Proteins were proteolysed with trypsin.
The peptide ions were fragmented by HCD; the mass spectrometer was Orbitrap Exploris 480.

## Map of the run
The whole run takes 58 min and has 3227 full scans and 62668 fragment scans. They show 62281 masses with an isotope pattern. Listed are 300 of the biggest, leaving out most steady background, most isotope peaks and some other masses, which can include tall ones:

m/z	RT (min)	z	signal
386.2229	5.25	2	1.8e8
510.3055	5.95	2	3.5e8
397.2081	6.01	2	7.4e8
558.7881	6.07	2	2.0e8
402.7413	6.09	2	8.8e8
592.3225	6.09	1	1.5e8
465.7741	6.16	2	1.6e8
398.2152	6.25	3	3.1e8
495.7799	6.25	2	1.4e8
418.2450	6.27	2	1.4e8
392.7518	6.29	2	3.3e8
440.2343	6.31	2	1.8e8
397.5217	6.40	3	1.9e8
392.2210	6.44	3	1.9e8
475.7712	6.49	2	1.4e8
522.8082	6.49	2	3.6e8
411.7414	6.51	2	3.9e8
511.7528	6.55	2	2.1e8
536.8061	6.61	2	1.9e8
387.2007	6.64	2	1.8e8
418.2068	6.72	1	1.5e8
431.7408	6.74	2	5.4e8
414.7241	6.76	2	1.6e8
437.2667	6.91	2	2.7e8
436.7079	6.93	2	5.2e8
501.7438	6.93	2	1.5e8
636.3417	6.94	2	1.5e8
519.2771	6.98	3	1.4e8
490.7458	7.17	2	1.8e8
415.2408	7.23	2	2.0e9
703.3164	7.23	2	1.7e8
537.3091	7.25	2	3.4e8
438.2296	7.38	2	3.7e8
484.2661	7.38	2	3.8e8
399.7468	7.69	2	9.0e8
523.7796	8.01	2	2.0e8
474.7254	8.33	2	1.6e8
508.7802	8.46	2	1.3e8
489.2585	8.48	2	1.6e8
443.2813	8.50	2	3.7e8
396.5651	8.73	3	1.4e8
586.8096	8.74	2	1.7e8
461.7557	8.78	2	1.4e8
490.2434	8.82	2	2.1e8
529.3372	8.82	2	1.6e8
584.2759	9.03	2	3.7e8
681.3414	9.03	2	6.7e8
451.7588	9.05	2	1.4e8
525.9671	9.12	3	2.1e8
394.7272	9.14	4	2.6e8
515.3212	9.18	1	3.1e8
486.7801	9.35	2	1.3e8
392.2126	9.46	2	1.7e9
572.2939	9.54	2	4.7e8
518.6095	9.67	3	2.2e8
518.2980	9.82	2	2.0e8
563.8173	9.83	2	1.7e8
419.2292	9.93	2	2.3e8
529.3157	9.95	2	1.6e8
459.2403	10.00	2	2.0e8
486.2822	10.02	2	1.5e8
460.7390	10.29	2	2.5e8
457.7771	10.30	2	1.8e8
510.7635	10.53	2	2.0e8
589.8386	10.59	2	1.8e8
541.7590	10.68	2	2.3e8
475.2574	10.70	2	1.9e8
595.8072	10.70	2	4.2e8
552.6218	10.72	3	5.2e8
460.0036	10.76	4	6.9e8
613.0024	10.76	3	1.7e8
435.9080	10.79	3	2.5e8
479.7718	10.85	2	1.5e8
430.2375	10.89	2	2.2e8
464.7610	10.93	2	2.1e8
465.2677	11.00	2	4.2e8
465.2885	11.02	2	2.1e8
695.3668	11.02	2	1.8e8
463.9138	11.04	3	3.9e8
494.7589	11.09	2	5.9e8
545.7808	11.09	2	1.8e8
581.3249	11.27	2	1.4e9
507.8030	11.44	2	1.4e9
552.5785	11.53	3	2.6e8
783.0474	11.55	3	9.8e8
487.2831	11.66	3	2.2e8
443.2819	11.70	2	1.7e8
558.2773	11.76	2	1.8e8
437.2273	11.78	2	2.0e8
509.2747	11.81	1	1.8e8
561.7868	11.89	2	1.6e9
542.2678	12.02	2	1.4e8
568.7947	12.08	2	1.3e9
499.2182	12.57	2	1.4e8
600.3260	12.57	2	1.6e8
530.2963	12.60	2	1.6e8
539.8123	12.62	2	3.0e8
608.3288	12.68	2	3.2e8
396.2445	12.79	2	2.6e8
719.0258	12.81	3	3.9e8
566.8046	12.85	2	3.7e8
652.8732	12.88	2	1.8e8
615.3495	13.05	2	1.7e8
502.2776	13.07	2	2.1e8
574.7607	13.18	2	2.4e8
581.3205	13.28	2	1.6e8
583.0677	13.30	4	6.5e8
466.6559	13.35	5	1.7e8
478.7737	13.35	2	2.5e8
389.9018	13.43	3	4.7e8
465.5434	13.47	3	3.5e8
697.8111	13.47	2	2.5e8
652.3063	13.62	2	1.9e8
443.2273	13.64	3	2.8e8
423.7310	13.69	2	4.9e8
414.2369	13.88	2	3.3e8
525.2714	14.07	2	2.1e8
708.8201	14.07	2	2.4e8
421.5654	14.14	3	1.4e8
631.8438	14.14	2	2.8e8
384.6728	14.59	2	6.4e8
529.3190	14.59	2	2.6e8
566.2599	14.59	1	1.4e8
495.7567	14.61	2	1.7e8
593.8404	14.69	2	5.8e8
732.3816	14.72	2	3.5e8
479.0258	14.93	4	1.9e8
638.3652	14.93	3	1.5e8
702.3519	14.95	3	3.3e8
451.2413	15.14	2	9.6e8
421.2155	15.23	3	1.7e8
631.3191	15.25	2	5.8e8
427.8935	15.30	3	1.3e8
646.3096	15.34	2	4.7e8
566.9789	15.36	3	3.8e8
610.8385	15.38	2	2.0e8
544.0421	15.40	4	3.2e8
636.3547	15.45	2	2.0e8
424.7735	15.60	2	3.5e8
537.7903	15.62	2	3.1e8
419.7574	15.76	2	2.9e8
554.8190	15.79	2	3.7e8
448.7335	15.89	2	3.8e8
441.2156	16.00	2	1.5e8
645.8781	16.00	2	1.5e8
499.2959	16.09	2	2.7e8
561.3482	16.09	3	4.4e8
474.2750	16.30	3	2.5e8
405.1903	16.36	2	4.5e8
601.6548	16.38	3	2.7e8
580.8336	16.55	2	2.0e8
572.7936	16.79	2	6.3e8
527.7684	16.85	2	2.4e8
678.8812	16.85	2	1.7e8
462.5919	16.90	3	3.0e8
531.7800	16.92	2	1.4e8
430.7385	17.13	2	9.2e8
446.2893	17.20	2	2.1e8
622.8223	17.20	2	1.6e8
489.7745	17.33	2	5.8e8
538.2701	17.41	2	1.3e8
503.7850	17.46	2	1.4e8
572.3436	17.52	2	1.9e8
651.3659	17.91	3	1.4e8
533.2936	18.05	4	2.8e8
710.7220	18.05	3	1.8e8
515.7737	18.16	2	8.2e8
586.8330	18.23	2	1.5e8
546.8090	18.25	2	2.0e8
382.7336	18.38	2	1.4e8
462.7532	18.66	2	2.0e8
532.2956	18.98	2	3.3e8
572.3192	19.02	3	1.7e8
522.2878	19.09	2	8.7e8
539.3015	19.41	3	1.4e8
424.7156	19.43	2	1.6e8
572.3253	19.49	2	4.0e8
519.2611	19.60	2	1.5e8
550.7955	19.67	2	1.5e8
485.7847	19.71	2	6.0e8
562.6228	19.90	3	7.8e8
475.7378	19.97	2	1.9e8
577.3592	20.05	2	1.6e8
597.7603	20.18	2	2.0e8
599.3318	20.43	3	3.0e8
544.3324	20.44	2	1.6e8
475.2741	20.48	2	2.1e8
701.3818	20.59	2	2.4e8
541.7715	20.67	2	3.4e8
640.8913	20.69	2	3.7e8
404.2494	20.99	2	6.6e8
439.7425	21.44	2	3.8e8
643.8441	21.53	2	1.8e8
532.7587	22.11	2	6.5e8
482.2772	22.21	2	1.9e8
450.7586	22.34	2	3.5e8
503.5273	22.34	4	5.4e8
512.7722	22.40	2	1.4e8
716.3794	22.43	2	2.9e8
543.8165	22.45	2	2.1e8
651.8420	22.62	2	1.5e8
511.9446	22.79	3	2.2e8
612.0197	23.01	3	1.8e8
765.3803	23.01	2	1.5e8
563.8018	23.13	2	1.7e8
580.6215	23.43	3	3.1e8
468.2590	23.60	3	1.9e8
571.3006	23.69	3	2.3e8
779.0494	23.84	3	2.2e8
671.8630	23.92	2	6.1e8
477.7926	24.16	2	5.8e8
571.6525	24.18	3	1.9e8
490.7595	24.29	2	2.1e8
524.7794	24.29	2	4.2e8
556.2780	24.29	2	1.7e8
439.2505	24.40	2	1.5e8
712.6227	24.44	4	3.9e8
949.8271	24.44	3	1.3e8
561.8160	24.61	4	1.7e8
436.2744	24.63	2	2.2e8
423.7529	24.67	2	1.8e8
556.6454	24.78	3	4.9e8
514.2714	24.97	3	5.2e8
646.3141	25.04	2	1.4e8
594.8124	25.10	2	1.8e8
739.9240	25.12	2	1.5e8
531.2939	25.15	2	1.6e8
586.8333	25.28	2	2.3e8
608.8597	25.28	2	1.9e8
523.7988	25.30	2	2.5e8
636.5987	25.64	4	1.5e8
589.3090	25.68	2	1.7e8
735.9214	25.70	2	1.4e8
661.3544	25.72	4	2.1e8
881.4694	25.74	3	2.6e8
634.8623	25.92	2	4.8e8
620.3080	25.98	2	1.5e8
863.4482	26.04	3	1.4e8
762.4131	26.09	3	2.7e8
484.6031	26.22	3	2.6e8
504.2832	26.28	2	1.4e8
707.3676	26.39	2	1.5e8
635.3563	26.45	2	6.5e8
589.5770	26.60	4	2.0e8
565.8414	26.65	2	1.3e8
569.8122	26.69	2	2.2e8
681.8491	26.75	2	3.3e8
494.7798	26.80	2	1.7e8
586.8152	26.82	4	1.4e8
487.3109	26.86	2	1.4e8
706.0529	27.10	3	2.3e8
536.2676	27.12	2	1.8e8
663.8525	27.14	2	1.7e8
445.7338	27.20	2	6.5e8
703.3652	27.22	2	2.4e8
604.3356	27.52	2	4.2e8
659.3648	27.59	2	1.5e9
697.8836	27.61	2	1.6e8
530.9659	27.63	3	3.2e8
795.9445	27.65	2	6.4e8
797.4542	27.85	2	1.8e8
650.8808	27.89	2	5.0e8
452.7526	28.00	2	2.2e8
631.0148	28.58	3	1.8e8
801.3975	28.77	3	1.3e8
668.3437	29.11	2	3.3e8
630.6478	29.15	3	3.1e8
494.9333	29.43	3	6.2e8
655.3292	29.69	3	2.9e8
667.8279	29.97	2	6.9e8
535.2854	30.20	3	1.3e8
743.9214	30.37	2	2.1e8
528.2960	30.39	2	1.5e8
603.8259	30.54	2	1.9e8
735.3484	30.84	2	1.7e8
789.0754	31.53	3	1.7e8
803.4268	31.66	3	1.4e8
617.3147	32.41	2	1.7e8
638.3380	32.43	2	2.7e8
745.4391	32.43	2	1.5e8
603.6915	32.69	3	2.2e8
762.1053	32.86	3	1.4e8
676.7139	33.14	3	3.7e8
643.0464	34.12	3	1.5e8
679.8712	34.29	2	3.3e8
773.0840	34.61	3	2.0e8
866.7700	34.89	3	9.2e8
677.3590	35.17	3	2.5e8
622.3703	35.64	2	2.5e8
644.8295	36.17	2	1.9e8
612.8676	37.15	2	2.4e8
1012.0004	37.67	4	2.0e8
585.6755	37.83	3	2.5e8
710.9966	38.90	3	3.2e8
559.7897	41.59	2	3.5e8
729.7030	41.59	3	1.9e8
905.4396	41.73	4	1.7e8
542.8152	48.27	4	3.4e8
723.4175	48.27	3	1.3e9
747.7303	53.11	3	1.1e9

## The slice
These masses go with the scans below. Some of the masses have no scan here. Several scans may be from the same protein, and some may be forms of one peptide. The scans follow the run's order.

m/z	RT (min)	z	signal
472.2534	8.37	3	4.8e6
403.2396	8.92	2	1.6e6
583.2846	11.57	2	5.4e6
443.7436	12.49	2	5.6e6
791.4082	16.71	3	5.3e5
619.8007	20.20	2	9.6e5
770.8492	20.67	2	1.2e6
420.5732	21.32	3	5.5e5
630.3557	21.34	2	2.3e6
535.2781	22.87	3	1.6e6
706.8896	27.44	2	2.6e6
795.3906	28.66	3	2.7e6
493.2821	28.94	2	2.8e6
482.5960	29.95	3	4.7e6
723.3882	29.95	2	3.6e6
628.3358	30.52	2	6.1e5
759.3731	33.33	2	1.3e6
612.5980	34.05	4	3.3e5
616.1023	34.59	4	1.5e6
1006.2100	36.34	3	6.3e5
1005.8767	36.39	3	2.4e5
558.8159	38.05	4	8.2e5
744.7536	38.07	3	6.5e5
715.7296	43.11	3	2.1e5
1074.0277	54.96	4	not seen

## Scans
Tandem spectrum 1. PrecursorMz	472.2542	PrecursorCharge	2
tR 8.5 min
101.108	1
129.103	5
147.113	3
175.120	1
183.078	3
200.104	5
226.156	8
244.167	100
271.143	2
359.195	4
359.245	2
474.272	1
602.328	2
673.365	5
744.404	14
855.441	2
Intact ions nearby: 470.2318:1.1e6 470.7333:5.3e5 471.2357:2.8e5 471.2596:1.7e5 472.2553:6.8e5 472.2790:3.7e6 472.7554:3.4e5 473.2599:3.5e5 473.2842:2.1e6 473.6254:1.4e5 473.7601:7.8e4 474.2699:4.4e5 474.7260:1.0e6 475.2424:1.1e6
Assignment: AQAAQDALR
ID confidence: 99%
Protein: ATPase (C3Y92_05965, A0A4P6HI36, Solidesulfovibrio carbinolicus)
Assignments:
175.120 y1
183.078 b2-NH3
200.104 b2
271.143 b3
359.245 y3
474.272 y4
602.328 y5
673.365 y6
744.404 y7
855.441 y8-NH3

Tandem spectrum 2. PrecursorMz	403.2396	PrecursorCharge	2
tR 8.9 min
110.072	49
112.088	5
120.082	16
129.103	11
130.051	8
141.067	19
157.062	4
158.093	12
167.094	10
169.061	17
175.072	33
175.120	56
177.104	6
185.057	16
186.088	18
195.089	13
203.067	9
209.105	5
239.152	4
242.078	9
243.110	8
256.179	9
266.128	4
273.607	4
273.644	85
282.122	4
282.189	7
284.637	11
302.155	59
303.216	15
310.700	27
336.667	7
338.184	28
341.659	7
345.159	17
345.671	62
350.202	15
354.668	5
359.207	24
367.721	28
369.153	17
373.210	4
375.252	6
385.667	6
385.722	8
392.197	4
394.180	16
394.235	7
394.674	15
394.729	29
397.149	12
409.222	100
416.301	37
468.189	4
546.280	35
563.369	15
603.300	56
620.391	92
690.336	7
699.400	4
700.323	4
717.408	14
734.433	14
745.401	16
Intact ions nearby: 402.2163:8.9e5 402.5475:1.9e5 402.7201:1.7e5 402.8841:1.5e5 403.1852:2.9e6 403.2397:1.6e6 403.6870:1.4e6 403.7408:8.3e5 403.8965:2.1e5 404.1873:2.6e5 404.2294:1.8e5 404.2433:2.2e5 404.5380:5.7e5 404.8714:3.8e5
Assignment: ANGFLKR
ID confidence: 99%
Protein: ATPase (C3Y92_05965, A0A4P6HI36, Solidesulfovibrio carbinolicus)
Assignments:
112.088 immonium R-NH3
120.082 immonium F
158.093 a2
169.061 b2-NH3
175.120 y1
186.088 b2
243.110 b3
282.189 y4++
303.216 y2
310.700 y5++
359.207 y6-NH3++
367.721 y6++
394.235 p-H2O++
394.729 p-NH3++
416.301 y3
563.369 y4
620.391 y5
717.408 y6-NH3
734.433 y6

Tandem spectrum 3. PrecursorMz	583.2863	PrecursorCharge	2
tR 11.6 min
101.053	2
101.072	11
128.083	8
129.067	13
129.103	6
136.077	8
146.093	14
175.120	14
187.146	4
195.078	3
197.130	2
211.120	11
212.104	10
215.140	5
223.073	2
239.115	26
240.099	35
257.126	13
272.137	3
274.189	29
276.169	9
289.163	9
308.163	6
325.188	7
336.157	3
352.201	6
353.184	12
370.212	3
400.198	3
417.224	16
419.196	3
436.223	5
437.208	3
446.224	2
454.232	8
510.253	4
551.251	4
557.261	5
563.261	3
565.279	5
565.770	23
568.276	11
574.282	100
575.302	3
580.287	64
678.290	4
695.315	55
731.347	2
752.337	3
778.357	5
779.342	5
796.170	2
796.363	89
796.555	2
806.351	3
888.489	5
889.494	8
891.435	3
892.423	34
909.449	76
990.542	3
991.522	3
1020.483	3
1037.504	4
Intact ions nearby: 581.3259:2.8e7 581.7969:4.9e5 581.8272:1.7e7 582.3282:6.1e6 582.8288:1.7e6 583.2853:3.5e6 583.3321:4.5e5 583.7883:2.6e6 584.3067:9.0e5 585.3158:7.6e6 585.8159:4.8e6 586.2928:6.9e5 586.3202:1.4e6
Assignment: QQLTDYQNR
ID confidence: 99%
Protein: ATPase (C3Y92_05965, A0A4P6HI36, Solidesulfovibrio carbinolicus)
Assignments:
101.072 a1
136.077 immonium Y
175.120 y1
187.146 int LT-CO
197.130 int LT-H2O
215.140 int LT
239.115 b2-H2O
240.099 b2-NH3
257.126 b2
272.137 y2-NH3
289.163 y2
352.201 b3-H2O
353.184 b3-NH3
370.212 b3
400.198 y3-NH3
417.224 y3
446.224 y7-H2O++
454.232 b4-NH3
510.253 y8-H2O++
563.261 y4-NH3
568.276 b5-H2O
574.282 p-H2O++
580.287 y4
678.290 y5-NH3
695.315 y5
731.347 b6-H2O
778.357 y6-H2O
779.342 y6-NH3
796.363 y6
891.435 y7-H2O
892.423 y7-NH3
909.449 y7
1020.483 y8-NH3
1037.504 y8

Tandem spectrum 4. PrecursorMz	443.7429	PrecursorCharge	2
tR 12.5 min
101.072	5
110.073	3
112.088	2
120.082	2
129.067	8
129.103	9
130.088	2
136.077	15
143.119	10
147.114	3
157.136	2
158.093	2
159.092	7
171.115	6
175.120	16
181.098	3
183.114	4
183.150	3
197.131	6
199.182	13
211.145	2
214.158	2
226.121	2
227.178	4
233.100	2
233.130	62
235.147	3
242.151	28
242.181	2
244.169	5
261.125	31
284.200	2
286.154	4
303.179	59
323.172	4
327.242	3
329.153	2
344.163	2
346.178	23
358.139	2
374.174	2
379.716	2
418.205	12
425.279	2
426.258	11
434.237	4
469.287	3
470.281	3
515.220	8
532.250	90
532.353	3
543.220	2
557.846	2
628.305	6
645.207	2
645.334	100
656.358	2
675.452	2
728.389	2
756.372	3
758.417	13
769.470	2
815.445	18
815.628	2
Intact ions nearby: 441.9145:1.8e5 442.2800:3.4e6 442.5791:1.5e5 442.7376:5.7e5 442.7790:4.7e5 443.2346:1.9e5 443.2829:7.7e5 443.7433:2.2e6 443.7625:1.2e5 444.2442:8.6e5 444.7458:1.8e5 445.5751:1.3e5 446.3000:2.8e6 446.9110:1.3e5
Assignment: AGLLNDQR
ID confidence: 99%
Protein: ATPase (C3Y92_05965, A0A4P6HI36, Solidesulfovibrio carbinolicus)
Assignments:
101.072 a2
112.088 immonium R-NH3
129.067 b2
143.119 int GL-CO
158.093 y1-NH3
171.115 int GL
175.120 y1
199.182 int LL-CO
214.158 a3
227.178 int LL
242.151 b3
284.200 int GLL
286.154 y2-NH3
303.179 y2
323.172 y5++
358.139 int NDQ
379.716 y6++
418.205 y3
515.220 y4-NH3
532.250 y4
628.305 y5-NH3
645.334 y5
758.417 y6
815.445 y7

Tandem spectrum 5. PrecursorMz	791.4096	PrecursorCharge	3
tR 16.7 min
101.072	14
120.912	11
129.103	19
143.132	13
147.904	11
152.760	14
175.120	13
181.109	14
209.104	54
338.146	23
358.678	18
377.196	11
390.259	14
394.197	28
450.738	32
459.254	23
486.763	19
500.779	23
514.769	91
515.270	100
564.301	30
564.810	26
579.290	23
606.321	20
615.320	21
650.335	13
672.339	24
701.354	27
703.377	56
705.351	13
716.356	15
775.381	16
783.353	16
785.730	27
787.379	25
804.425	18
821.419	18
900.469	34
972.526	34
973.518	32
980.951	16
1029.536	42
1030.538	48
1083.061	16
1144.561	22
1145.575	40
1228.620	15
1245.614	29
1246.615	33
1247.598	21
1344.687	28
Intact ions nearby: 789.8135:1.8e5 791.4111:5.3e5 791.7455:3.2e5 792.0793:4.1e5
Assignment: AHELQHALQVTDGPATPAEMKK
ID confidence: 99%
Protein: ATPase (C3Y92_05965, A0A4P6HI36, Solidesulfovibrio carbinolicus)
Assignments:
101.072 immonium Q
129.103 y1-H2O
181.109 a2
209.104 b2
338.146 b3
358.678 b6++
394.197 b7++
450.738 b8++
486.763 y9++
514.769 b9++
515.270 y10++
564.301 b10++
579.290 b5
606.321 y5
672.339 b12++
703.377 y6
716.356 b6
785.730 p-NH3+++
787.379 b7
804.425 y7
900.469 b8
972.526 y9
1029.536 y10
1030.538 y10 M+1
1144.561 y11
1228.620 b11
1245.614 y12
1246.615 y12 M+1
1344.687 y13

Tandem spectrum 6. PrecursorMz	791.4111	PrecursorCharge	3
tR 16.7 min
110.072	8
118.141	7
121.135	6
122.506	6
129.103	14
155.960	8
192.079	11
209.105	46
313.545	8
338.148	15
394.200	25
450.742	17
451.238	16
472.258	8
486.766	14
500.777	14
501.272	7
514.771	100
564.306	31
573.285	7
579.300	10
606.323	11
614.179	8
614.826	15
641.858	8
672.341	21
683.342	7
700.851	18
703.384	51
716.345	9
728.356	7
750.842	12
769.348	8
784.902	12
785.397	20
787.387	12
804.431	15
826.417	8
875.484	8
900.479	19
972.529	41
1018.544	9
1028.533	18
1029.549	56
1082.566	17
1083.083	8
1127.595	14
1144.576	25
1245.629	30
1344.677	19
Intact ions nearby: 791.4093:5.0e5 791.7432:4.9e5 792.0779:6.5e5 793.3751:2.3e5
The same precursor as scan 5 and at about the same time. The peaks in common include that scan's y6, y7, y9, y9++, y10, y11, y12 and y13.
Assignment: AHELQHALQVTDGPATPAEMKK
ID confidence: 99%
Protein: ATPase (C3Y92_05965, A0A4P6HI36, Solidesulfovibrio carbinolicus)
Assignments:
110.072 immonium H
129.103 y1-H2O
209.105 b2
338.148 b3
394.200 b7++
450.742 b8++
451.238 b4
486.766 y9++
514.771 b9++
564.306 b10++
579.300 b5
606.323 y5
614.826 b11++
672.341 b12++
700.851 b13++
703.384 y6
716.345 b6
728.356 y14-NH3++
784.902 b15++
785.397 p-H2O+++
787.387 b7
804.431 y7
826.417 b16-H2O++
875.484 y8
900.479 b8
972.529 y9
1028.533 b9
1029.549 y10
1082.566 y20++
1127.595 b10
1144.576 y11
1245.629 y12
1344.677 y13

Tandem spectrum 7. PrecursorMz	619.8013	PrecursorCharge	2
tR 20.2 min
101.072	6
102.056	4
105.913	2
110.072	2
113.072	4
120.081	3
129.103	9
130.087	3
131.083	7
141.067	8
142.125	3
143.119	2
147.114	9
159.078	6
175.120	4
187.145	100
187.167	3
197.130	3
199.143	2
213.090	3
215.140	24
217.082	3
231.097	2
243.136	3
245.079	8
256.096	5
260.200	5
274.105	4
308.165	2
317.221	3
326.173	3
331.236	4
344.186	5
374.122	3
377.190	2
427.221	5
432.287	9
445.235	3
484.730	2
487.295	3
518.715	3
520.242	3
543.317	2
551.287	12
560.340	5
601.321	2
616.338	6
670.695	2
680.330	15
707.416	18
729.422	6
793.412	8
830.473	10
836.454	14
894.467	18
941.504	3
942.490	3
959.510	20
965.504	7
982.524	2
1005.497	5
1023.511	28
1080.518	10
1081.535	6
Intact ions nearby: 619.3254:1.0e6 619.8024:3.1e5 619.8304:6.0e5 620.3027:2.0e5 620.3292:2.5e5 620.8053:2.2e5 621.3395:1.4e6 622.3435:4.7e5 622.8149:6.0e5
Assignment: GTDEEFQTALK
ID confidence: 99%
Protein: ATPase (C3Y92_05965, A0A4P6HI36, Solidesulfovibrio carbinolicus)
Assignments:
101.072 immonium Q
102.056 immonium E
120.081 immonium F
129.103 y1-H2O
130.087 y1-NH3
131.083 a2
141.067 b2-H2O
147.114 y1
159.078 b2
256.096 b3-H2O
260.200 y2
274.105 b3
331.236 y3
374.122 int DEE
432.287 y4
543.317 y5-NH3
560.340 y5
707.416 y6
836.454 y7
965.504 y8
1080.518 y9
Probable co-eluting peptide: TIETIESM[+15.9949]GLK/2 at m/z 619.33, with b2 215.140, y3 317.221, b3 344.186, b4 445.235, y5 551.287, y6 680.330, y8 894.467, y9 1023.511

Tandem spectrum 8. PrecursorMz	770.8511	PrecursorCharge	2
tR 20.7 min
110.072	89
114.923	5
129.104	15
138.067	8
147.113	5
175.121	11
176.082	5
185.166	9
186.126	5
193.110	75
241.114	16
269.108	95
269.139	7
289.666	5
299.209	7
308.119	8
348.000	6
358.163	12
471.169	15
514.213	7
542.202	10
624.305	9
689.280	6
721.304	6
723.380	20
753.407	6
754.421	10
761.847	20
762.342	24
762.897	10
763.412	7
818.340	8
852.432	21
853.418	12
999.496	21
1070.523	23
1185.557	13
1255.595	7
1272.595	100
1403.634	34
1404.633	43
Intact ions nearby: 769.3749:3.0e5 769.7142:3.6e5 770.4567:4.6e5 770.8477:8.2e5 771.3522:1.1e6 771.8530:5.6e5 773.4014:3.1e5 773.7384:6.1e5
Assignment: HMSDAFEVTYQGR
ID confidence: 99%
Protein: ATPase (C3Y92_05965, A0A4P6HI36, Solidesulfovibrio carbinolicus)
Assignments:
110.072 immonium H
175.121 y1
241.114 a2
269.108 b2
471.169 b4
514.213 a5
542.202 b5
624.305 y5
689.280 b6
723.380 y6
761.847 p-H2O++
762.342 p-NH3++
852.432 y7
999.496 y8
1070.523 y9
1185.557 y10
1272.595 y11
1403.634 y12
1404.633 y12 M+1

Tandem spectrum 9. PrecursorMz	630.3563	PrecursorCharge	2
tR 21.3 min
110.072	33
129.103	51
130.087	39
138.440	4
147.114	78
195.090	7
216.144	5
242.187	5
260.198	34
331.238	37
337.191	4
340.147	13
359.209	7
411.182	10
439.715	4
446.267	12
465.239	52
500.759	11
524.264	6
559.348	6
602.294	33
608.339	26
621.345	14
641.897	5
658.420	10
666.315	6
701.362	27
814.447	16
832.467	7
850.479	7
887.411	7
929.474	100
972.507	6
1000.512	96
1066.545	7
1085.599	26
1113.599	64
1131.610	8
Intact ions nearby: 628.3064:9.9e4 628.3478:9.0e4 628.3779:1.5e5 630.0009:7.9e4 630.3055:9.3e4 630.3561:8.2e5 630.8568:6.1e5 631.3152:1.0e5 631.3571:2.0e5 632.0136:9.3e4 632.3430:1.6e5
Assignment: TTRQDVLDALK
ID confidence: 99%
Protein: ATPase (C3Y92_05965, A0A4P6HI36, Solidesulfovibrio carbinolicus)
Assignments:
129.103 y1-H2O
130.087 y1-NH3
147.114 y1
242.187 y2-H2O
260.198 y2
331.238 y3
359.209 b3
446.267 y4
465.239 b8++
500.759 b9++
559.348 y5
602.294 b5
621.345 p-H2O++
658.420 y6
701.362 b6
814.447 b7
929.474 b8
1000.512 b9
1085.599 a10
1113.599 b10

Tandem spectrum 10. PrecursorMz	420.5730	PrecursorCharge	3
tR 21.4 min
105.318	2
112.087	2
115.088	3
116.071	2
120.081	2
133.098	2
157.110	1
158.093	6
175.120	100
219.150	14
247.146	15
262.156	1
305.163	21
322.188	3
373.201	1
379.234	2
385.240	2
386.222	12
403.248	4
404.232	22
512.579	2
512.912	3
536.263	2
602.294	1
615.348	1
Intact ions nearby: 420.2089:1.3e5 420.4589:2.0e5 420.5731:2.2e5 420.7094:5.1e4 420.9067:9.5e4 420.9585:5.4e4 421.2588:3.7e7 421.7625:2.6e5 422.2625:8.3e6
Assignment: TTRQDVLDALK
ID confidence: 60%
Protein: ATPase (C3Y92_05965, A0A4P6HI36, Solidesulfovibrio carbinolicus), if the peptide is right
Assignments:
112.087 immonium R-NH3
602.294 b5

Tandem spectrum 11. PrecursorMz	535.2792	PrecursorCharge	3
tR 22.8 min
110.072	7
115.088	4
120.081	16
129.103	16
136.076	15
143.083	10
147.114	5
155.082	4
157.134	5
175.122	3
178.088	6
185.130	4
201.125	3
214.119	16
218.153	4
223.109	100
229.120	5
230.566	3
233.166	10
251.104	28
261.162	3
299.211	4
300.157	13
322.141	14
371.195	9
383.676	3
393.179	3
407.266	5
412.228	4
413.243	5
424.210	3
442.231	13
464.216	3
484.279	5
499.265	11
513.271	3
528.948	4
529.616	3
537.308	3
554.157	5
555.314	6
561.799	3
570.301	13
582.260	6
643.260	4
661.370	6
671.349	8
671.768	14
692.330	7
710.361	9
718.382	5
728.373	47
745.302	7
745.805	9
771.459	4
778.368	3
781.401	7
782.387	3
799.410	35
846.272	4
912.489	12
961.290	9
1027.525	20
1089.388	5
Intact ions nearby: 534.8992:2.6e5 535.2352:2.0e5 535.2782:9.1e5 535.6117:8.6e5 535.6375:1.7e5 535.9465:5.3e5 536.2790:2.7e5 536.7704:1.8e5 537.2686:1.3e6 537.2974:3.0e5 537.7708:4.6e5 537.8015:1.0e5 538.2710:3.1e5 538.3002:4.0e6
Assignment: SYAAALDLAGTASGHAK
ID confidence: 99%
Protein: ATPase (C3Y92_05965, A0A4P6HI36, Solidesulfovibrio carbinolicus)
Assignments:
110.072 immonium H
115.088 int AA-CO
129.103 y1-H2O
136.076 immonium Y
143.083 int AA
147.114 y1
157.134 int AL-CO
185.130 int AL
201.125 y2-NH3
214.119 int AAA
218.153 y2
223.109 a2
229.120 int LD
251.104 b2
300.157 int ALD
322.141 b3
371.195 int AALD
393.179 b4
412.228 y4
413.243 int ALDL
464.216 b5
499.265 y5
561.799 y12-H2O++
570.301 y6
671.349 y7
692.330 b7
710.361 y8-H2O
728.373 y8
781.401 y9-H2O
782.387 y9-NH3
799.410 y9
912.489 y10
1027.525 y11

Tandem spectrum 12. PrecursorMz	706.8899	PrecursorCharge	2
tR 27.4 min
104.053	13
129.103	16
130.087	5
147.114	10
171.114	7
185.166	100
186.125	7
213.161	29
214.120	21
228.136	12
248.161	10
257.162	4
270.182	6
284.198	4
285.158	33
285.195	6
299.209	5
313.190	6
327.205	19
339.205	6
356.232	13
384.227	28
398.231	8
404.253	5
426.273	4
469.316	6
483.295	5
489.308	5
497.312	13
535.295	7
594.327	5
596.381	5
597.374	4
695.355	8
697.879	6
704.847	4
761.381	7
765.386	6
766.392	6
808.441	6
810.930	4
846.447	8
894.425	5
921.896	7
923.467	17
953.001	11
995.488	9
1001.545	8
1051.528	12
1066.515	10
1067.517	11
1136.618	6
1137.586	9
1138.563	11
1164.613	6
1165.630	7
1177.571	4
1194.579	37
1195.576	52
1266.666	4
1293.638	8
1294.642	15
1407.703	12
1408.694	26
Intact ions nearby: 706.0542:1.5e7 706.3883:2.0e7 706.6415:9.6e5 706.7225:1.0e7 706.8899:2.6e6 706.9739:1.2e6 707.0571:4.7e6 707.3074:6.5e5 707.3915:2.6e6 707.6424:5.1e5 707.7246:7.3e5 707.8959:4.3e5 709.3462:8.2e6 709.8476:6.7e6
Assignment: RFEVYIDQLTK with an M+1 precursor
ID confidence: 90%
Protein: ATPase (C3Y92_05965, A0A4P6HI36, Solidesulfovibrio carbinolicus)
Assignments:
129.103 y1-H2O
130.087 y1-NH3
147.114 y1
248.161 y2
489.308 y4
695.355 b5
697.879 p-NH3++
808.441 b6
923.467 b7
1051.528 b8
1136.618 a9
1164.613 b9

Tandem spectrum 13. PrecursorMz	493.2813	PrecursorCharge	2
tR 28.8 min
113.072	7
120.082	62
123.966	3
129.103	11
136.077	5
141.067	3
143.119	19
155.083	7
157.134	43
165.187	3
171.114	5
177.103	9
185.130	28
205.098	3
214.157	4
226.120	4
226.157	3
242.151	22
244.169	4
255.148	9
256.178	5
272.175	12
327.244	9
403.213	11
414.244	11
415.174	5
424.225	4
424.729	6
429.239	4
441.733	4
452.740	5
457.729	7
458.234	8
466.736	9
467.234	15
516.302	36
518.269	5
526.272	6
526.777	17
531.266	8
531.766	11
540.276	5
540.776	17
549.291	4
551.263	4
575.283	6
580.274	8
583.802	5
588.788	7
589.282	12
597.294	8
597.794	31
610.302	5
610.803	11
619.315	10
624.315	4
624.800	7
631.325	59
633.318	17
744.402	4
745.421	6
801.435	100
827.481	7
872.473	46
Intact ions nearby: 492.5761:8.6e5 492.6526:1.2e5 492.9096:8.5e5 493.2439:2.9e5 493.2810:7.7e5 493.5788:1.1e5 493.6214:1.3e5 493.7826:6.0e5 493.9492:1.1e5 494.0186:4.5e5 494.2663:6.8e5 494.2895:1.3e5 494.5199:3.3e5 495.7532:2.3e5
Assignment: LAGIDLMPR
ID confidence: 99%
Protein: ATPase (C3Y92_05965, A0A4P6HI36, Solidesulfovibrio carbinolicus)
Assignments:
143.119 int GI-CO
157.134 a2
171.114 int GI
185.130 b2
214.157 a3
242.151 b3
255.148 y2-NH3
272.175 y2
403.213 y3
516.302 y4
631.325 y5
744.402 y6
801.435 y7
872.473 y8

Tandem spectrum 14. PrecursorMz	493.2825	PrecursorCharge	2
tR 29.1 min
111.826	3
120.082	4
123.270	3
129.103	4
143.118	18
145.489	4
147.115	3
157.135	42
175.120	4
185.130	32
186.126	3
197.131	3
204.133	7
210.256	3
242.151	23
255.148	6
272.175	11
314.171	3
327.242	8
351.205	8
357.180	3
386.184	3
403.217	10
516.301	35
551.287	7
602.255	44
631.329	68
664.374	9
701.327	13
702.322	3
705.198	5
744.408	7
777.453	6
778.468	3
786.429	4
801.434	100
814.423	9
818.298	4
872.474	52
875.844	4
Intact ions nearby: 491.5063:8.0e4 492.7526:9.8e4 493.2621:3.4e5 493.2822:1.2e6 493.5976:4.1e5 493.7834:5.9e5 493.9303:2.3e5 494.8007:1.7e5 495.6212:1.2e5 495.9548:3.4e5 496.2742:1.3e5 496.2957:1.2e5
Same precursor as scan 13 and at about the same time. Shared peaks include scan 13's b3, y2, y3, y4, y5, y6, y7 and y8.
Assignment: LAGIDLMPR
ID confidence: 99%
Protein: ATPase (C3Y92_05965, A0A4P6HI36, Solidesulfovibrio carbinolicus)
Assignments:
157.135 a2
175.120 y1
185.130 b2
242.151 b3
255.148 y2-NH3
272.175 y2
357.180 int AGID
403.217 y3
516.301 y4
631.329 y5
744.408 y6
801.434 y7
872.474 y8

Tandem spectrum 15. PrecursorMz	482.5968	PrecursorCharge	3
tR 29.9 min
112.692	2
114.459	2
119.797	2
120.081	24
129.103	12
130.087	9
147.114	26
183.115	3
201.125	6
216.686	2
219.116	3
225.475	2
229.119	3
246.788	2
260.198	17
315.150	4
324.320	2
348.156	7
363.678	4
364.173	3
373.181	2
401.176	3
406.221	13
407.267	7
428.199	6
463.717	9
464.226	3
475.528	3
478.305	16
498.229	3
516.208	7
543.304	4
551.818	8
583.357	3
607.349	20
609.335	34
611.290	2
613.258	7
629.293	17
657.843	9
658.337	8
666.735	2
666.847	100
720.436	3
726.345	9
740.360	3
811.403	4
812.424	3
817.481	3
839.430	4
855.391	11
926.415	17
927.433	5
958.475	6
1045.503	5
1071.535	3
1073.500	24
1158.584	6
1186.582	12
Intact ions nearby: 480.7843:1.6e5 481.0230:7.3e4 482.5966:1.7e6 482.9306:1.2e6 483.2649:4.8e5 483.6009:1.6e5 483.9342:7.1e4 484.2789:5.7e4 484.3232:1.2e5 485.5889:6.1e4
Assignment: IDDREPLEAFIK
ID confidence: 99%
Protein: ATPase (C3Y92_05965, A0A4P6HI36, Solidesulfovibrio carbinolicus)
Assignments:
120.081 immonium F
129.103 y1-H2O
130.087 y1-NH3
147.114 y1
201.125 a2
229.119 b2
260.198 y2
315.150 b5++
348.156 int EAF
363.678 b6++
407.267 y3
478.305 y4
516.208 int DDRE
543.304 y9-NH3++
551.818 y9++
607.349 y5
609.335 y10++
629.293 b5
657.843 y11-H2O++
658.337 y11-NH3++
666.847 y11++
720.436 y6
726.345 b6
817.481 y7
839.430 b7
1158.584 a10
1186.582 b10

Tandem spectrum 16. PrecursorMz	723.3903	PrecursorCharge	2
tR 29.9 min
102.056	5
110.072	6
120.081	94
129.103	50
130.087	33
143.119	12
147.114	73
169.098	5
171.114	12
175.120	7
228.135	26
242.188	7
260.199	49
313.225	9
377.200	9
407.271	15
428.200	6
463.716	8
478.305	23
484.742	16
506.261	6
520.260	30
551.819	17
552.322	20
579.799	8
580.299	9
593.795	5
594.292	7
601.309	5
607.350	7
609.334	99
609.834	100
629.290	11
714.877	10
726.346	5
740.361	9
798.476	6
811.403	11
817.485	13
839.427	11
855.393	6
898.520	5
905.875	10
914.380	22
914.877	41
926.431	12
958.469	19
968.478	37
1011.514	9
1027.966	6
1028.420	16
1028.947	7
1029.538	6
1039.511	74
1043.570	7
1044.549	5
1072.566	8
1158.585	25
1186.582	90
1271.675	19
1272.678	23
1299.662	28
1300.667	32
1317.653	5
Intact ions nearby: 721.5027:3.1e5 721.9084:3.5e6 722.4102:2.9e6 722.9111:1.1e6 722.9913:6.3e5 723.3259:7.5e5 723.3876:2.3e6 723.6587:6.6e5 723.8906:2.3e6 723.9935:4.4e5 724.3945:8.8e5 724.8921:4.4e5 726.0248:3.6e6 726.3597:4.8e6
Same neutral mass as scan 15, at another charge and at about the same time. Shared peaks include scan 15's y1, y2, y3, y4, y5, y7, y9++ and y10++.
Assignment: IDDREPLEAFIK
ID confidence: 99%
Protein: ATPase (C3Y92_05965, A0A4P6HI36, Solidesulfovibrio carbinolicus)
Assignments:
102.056 immonium E
120.081 immonium F
129.103 y1-H2O
130.087 y1-NH3
147.114 y1
242.188 y2-H2O
260.199 y2
407.271 y3
478.305 y4
484.742 b8++
520.260 b9++
551.819 y9++
552.322 y9++ M+1
593.795 b10++
594.292 b10++ M+1
607.350 y5
609.334 y10++
609.834 y10++ M+1
629.290 b5
714.877 p-NH3++
726.346 b6
817.485 y7
839.427 b7
968.478 b8
1011.514 a9
1039.511 b9
1158.585 a10
1186.582 b10
1271.675 a11
1272.678 a11 M+1
1299.662 b11
1300.667 b11 M+1

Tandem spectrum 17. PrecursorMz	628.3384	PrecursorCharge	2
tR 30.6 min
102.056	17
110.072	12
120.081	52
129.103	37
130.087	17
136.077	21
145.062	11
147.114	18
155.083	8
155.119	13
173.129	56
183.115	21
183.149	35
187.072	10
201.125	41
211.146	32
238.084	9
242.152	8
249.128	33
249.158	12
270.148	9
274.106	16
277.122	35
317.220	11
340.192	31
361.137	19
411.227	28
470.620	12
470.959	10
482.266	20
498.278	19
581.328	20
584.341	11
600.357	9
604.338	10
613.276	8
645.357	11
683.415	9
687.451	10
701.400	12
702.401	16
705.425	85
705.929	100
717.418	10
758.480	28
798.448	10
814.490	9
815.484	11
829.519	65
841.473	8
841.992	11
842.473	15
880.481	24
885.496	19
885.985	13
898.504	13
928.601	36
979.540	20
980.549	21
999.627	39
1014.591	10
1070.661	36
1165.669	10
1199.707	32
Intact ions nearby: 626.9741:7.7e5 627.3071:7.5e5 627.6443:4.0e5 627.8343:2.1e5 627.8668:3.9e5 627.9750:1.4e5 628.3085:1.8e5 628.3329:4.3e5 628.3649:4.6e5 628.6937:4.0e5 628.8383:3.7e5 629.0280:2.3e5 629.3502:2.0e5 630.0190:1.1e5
Assignment: FEVYIDQLTK
ID confidence: 85%
Protein: ATPase (C3Y92_05965, A0A4P6HI36, Solidesulfovibrio carbinolicus)
Assignments:
102.056 immonium E
120.081 immonium F
129.103 y1-H2O
130.087 y1-NH3
136.077 immonium Y
147.114 y1
249.128 a2
277.122 b2
604.338 y5
717.418 y6
880.481 y7
979.540 y8
980.549 y8 M+1
Probable co-eluting peptide: LSSGEPLEAAVAAEKLAVK/3 at m/z 628.36, with b2 201.125, y3 317.220, y7 758.480, y8 829.519, y10 999.627, y11 1070.661, y12 1199.707

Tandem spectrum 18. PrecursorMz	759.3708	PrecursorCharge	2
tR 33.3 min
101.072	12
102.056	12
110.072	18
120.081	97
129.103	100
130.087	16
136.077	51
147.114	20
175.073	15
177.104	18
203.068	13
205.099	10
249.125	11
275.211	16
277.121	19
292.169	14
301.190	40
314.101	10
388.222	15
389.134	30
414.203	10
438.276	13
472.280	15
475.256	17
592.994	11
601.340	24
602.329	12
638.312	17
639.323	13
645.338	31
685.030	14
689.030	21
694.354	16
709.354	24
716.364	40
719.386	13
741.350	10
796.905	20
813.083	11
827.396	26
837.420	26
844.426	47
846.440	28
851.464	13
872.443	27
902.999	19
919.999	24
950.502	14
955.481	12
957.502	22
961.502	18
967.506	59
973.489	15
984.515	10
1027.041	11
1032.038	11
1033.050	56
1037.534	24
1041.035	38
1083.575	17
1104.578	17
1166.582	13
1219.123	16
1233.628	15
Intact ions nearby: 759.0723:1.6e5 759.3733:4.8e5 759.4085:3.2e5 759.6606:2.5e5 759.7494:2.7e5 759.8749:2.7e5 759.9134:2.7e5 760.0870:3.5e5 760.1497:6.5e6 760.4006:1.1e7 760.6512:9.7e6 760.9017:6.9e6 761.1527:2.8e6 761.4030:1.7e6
Assignment: GFFESLQAYSSPGK
ID confidence: 99%
Protein: ATPase (C3Y92_05965, A0A4P6HI36, Solidesulfovibrio carbinolicus)
Assignments:
101.072 immonium Q
102.056 immonium E
120.081 immonium F
129.103 y1-H2O
130.087 y1-NH3
136.077 immonium Y
147.114 y1
177.104 a2
205.099 b2
301.190 y3
388.222 y4
475.256 y5
709.354 y7
837.420 y8
950.502 y9
1037.534 y10
1166.582 y11

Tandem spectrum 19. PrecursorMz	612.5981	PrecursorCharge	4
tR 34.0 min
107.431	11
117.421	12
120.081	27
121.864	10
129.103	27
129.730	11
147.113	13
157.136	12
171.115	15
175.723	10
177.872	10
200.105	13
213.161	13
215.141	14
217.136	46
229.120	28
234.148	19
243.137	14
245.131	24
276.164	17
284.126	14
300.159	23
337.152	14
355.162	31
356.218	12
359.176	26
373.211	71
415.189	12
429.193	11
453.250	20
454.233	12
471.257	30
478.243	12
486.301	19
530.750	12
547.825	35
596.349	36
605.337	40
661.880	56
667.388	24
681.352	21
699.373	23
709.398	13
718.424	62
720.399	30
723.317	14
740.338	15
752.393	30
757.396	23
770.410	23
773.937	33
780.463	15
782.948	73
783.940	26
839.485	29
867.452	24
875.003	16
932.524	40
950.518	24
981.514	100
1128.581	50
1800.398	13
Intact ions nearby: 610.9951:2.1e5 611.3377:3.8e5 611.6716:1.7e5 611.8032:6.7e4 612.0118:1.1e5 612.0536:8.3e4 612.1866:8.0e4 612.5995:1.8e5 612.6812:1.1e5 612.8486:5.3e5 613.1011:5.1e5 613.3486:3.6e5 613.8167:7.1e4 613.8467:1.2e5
Assignment: QATAVLDALELLDGEKIAPHKSK
ID confidence: 99%
Protein: ATPase (C3Y92_05965, A0A4P6HI36, Solidesulfovibrio carbinolicus)
Assignments:
129.103 y1-H2O
147.113 y1
171.115 int AV
200.105 b2
213.161 int VL
215.141 int LE-CO
229.120 int LD
234.148 y2
243.137 int LE
284.126 b3-NH3
300.159 int LDA
355.162 b4-NH3
356.218 int LEL
415.189 int LDGE
453.250 b5-H2O
454.233 b5-NH3
471.257 b5
547.825 y10++
596.349 y5
605.337 y11++
661.880 y12++
667.388 y6
681.352 b7-H2O
699.373 b7
718.424 y13++
752.393 b8-H2O
770.410 b8
773.937 y14-H2O++
782.948 y14++
839.485 y15++
875.003 y16++
932.524 y17++

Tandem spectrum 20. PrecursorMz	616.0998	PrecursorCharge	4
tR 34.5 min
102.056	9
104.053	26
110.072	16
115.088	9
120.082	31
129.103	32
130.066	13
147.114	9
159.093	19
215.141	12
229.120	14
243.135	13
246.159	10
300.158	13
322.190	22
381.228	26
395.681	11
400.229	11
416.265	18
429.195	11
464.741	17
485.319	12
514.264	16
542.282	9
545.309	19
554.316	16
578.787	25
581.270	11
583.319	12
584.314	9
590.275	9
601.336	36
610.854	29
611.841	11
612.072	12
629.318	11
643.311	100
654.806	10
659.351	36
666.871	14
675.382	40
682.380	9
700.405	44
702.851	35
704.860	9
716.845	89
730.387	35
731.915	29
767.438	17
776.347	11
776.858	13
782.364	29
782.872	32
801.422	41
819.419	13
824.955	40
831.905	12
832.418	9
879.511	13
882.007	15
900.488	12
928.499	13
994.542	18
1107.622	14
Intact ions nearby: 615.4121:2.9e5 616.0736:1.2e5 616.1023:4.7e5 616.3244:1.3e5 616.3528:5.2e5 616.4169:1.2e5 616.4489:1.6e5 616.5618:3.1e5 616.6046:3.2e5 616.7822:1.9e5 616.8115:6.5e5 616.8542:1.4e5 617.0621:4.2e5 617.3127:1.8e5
Assignment: TKQATAVLDALELLDGEKIAPHK
ID confidence: 99%
Protein: ATPase (C3Y92_05965, A0A4P6HI36, Solidesulfovibrio carbinolicus)
Assignments:
102.056 immonium E
110.072 immonium H
129.103 y1-H2O
147.114 y1
300.158 int LDA
381.228 y3
545.309 y10-H2O++
554.316 y10++
583.319 b6-H2O
584.314 b6-NH3
601.336 b6
610.854 y11++
611.841 p-NH3++++
666.871 y12-NH3++
675.382 y12++
700.405 b7
731.915 y13++
767.438 y14++
824.955 y15++
879.511 y8
994.542 y9
1107.622 y10
Probable co-eluting peptide: AHHFGHQLVEEFMVAANEAVAR/4 at m/z 616.56, with y2 246.159, y4 416.265, y6 659.351, y7 730.387, y8 801.422

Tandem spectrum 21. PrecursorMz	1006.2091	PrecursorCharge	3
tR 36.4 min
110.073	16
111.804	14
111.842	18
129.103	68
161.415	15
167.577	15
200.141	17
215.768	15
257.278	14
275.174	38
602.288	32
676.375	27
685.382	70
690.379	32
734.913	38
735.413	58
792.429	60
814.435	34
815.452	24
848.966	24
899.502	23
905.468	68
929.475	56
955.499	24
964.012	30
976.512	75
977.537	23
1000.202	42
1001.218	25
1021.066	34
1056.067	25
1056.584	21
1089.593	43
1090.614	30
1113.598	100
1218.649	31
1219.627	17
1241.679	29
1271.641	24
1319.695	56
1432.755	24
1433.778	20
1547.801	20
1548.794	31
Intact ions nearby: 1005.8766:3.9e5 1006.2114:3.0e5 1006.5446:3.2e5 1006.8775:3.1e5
Assignment: TTRQDVLDALKQVDLTELASQSQSIGAK with an M+1 precursor
ID confidence: 99%
Protein: ATPase (C3Y92_05965, A0A4P6HI36, Solidesulfovibrio carbinolicus)
Assignments:
129.103 y1-H2O
200.141 y2-H2O
275.174 y3
602.288 b5
676.375 b12-H2O++
685.382 b12++
690.379 y7
734.913 b13++
735.413 b13++ M+1
792.429 b14++
814.435 b7
848.966 b15++
899.502 b16++
905.468 y9
929.475 b8
955.499 b17-NH3++
964.012 b17++
976.512 y10
1000.202 p-NH3+++
1056.067 b19++
1089.593 y11
1113.598 b10
1218.649 y12
1241.679 b11
1319.695 y13
1432.755 y14
1547.801 y15
1548.794 y15 M+1

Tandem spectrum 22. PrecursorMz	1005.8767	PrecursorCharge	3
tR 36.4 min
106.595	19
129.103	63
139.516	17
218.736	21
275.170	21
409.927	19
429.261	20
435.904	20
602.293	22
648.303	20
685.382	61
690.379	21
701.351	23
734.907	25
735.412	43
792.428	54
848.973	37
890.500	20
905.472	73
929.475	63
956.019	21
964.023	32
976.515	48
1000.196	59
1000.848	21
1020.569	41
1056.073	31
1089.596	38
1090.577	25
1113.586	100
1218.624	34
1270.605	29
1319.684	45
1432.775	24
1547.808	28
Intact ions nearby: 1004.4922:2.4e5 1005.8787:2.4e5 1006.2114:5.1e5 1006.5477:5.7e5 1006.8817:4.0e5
Against scan 9, this peptide measures about 1755.91 Da heavier. Recurring here: scan 9's b5, b6, b8 and b10.
Assignment: TTRQDVLDALKQVDLTELASQSQSIGAK
ID confidence: 99%
Protein: ATPase (C3Y92_05965, A0A4P6HI36, Solidesulfovibrio carbinolicus)
Assignments:
129.103 y1-H2O
275.170 y3
602.293 b5
685.382 b12++
690.379 y7
701.351 b6
734.907 b13++
735.412 b13++ M+1
792.428 b14++
848.973 b15++
890.500 b16-H2O++
905.472 y9
929.475 b8
964.023 b17++
976.515 y10
1000.196 p-NH3+++
1020.569 b18++
1056.073 b19++
1089.596 y11
1090.577 b20-H2O++
1113.586 b10
1218.624 y12
1319.684 y13
1432.775 y14
1547.808 y15

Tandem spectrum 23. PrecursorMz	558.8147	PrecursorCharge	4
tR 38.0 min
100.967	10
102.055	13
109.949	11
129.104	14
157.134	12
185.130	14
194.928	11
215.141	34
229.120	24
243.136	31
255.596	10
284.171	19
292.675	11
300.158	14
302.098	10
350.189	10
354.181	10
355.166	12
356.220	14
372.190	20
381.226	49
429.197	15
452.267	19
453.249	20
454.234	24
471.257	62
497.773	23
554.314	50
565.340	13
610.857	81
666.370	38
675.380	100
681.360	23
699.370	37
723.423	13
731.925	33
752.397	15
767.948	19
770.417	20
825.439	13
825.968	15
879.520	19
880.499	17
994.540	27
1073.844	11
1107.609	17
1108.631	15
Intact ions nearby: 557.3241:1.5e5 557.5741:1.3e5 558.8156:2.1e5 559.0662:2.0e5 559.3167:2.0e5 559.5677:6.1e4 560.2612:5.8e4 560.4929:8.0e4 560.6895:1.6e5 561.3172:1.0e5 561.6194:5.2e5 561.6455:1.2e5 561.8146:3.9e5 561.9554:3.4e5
Relative to scan 19, this peptide measures about 215.13 Da lighter. The peaks in common include scan 19's b5, b7 and b8. Shifted by that mass, divided by the ion's charge: scan 19's y11++ to 497.773 (y9++ here), y12++ to 554.314 (y10++ here), y13++ to 610.857 (y11++ here), y14++ to 675.380 (y12++ here), y15++ to 731.925 (y13++ here).
Assignment: QATAVLDALELLDGEKIAPHK
ID confidence: 99%
Protein: ATPase (C3Y92_05965, A0A4P6HI36, Solidesulfovibrio carbinolicus)
Assignments:
102.055 immonium E
129.104 y1-H2O
157.134 int AL-CO
185.130 int AL
215.141 int LE-CO
229.120 int LD
243.136 int LE
284.171 y2
300.158 int LDA
302.098 int DGE
354.181 b4-H2O
355.166 b4-NH3
356.220 int LEL
372.190 b4
381.226 y3
429.197 int DALE
452.267 y4
453.249 b5-H2O
454.234 b5-NH3
471.257 b5
497.773 y9++
554.314 y10++
565.340 y5
610.857 y11++
666.370 y12-H2O++
675.380 y12++
681.360 b7-H2O
699.370 b7
731.925 y13++
752.397 b8-H2O
770.417 b8
825.439 b16-H2O++
879.520 y8
994.540 y9
1107.609 y10

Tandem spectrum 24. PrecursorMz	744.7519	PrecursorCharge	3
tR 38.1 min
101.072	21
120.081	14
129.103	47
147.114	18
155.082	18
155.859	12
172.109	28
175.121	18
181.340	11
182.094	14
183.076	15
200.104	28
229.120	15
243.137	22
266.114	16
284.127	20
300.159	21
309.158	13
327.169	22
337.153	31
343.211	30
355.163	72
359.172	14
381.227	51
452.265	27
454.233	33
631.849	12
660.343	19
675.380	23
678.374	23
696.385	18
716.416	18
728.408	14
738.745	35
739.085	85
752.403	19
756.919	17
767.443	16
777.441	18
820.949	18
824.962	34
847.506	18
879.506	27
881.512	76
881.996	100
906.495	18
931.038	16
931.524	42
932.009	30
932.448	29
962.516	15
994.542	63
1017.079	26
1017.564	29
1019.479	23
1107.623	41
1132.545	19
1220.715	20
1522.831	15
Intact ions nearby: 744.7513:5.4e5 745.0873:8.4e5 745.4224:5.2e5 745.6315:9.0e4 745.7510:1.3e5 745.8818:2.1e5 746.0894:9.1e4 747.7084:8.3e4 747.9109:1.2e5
The same neutral mass as scan 23, at another charge and at about the same time. Shared peaks include that scan's y3, y4, y8, y9, y10 and y12++.
Assignment: QATAVLDALELLDGEKIAPHK
ID confidence: 99%
Protein: ATPase (C3Y92_05965, A0A4P6HI36, Solidesulfovibrio carbinolicus)
Assignments:
101.072 a1
129.103 y1-H2O
147.114 y1
172.109 a2
182.094 b2-H2O
183.076 b2-NH3
200.104 b2
229.120 int LD
243.137 int LE
284.127 b3-NH3
300.159 int LDA
355.163 b4-NH3
381.227 y3
452.265 y4
454.233 b5-NH3
675.380 y12++
738.745 p-H2O+++
739.085 p-NH3+++
752.403 b8-H2O
767.443 y14++
824.962 y15++
879.506 y8
881.996 b17-H2O++
931.038 y17++
994.542 y9
1017.079 y19++
1107.623 y10
1220.715 y11

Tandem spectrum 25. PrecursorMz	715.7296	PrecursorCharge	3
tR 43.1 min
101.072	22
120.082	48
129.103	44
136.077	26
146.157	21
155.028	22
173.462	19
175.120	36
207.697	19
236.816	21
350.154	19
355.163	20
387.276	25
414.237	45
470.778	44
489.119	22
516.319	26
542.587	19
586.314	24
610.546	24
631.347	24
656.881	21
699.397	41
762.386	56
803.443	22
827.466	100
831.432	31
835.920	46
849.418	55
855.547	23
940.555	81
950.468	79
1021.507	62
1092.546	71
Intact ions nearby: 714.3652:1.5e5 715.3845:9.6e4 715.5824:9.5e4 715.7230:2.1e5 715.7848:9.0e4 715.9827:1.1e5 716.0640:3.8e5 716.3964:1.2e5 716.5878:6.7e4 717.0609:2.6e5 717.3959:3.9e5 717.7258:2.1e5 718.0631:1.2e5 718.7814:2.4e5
Assignment: KIDATGLQLLAATSMDELVR
ID confidence: 99%
Protein: ATPase (C3Y92_05965, A0A4P6HI36, Solidesulfovibrio carbinolicus)
Assignments:
101.072 immonium Q
175.120 y1
387.276 y3
414.237 b8++
470.778 b9++
516.319 y4
631.347 y5
762.386 y6
827.466 b8
849.418 y7
940.555 b9
950.468 y8
1021.507 y9
1092.546 y10

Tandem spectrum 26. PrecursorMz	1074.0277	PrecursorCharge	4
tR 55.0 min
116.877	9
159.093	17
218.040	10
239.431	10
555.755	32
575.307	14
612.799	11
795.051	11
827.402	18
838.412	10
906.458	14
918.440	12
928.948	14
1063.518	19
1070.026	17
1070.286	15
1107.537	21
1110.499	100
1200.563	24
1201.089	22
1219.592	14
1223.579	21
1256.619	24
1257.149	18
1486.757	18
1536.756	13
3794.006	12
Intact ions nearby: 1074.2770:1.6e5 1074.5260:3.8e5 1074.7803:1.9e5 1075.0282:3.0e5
Assignment: ALDELDALREFIMDHSPTASWLSTAEAVLPADHDWVDR
ID confidence: 60%
Protein: ATPase (C3Y92_05965, A0A4P6HI36, Solidesulfovibrio carbinolicus), if the peptide is right
Assignments:
159.093 immonium W
555.755 y9++
928.948 b16++
1063.518 b19++
1110.499 y9
1223.579 y10
1256.619 b22++

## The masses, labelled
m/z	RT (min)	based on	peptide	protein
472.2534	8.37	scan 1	AQAAQDALR	ATPase (A0A4P6HI36)
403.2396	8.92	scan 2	ANGFLKR	ATPase (A0A4P6HI36)
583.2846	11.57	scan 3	QQLTDYQNR	ATPase (A0A4P6HI36)
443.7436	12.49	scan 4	AGLLNDQR	ATPase (A0A4P6HI36)
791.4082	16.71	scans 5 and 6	AHELQHALQVTDGPATPAEMKK	ATPase (A0A4P6HI36)
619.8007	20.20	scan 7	GTDEEFQTALK	ATPase (A0A4P6HI36)
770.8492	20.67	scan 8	HMSDAFEVTYQGR	ATPase (A0A4P6HI36)
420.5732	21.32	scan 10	TTRQDVLDALK (uncertain)	ATPase (A0A4P6HI36), if the peptide is right
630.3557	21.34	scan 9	TTRQDVLDALK	ATPase (A0A4P6HI36)
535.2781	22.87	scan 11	SYAAALDLAGTASGHAK	ATPase (A0A4P6HI36)
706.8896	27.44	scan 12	RFEVYIDQLTK with an M+1 precursor	ATPase (A0A4P6HI36)
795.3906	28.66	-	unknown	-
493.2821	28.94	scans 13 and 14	LAGIDLMPR	ATPase (A0A4P6HI36)
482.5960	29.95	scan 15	IDDREPLEAFIK	ATPase (A0A4P6HI36)
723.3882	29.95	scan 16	IDDREPLEAFIK	ATPase (A0A4P6HI36)
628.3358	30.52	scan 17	FEVYIDQLTK	ATPase (A0A4P6HI36)
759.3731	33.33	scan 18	GFFESLQAYSSPGK	ATPase (A0A4P6HI36)
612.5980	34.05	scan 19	QATAVLDALELLDGEKIAPHKSK	ATPase (A0A4P6HI36)
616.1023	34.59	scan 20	TKQATAVLDALELLDGEKIAPHK	ATPase (A0A4P6HI36)
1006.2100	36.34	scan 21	TTRQDVLDALKQVDLTELASQSQSIGAK with an M+1 precursor	ATPase (A0A4P6HI36)
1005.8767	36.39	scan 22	TTRQDVLDALKQVDLTELASQSQSIGAK	ATPase (A0A4P6HI36)
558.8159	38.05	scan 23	QATAVLDALELLDGEKIAPHK	ATPase (A0A4P6HI36)
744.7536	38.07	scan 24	QATAVLDALELLDGEKIAPHK	ATPase (A0A4P6HI36)
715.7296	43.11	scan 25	KIDATGLQLLAATSMDELVR	ATPase (A0A4P6HI36)
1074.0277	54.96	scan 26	ALDELDALREFIMDHSPTASWLSTAEAVLPADHDWVDR (uncertain)	ATPase (A0A4P6HI36), if the peptide is right

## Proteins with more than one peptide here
- Scans 1, 2, 3, 4, 5, 6, 7, 8, 9, 11, 12, 13, 14, 15, 16, 17, 18, 19, 20, 21, 22, 23, 24 and 25: 19 peptides of ATPase (C3Y92_05965, A0A4P6HI36, Solidesulfovibrio carbinolicus). These scans cover residues 582-609, 616-622, 630-642, 705-713, 721-745, 811-830, 920-933, 993-1020, 1050-1057, 1064-1081, 1158-1169 and 1199-1231 of its 1243 residues. Scans 10 and 26 may belong here too.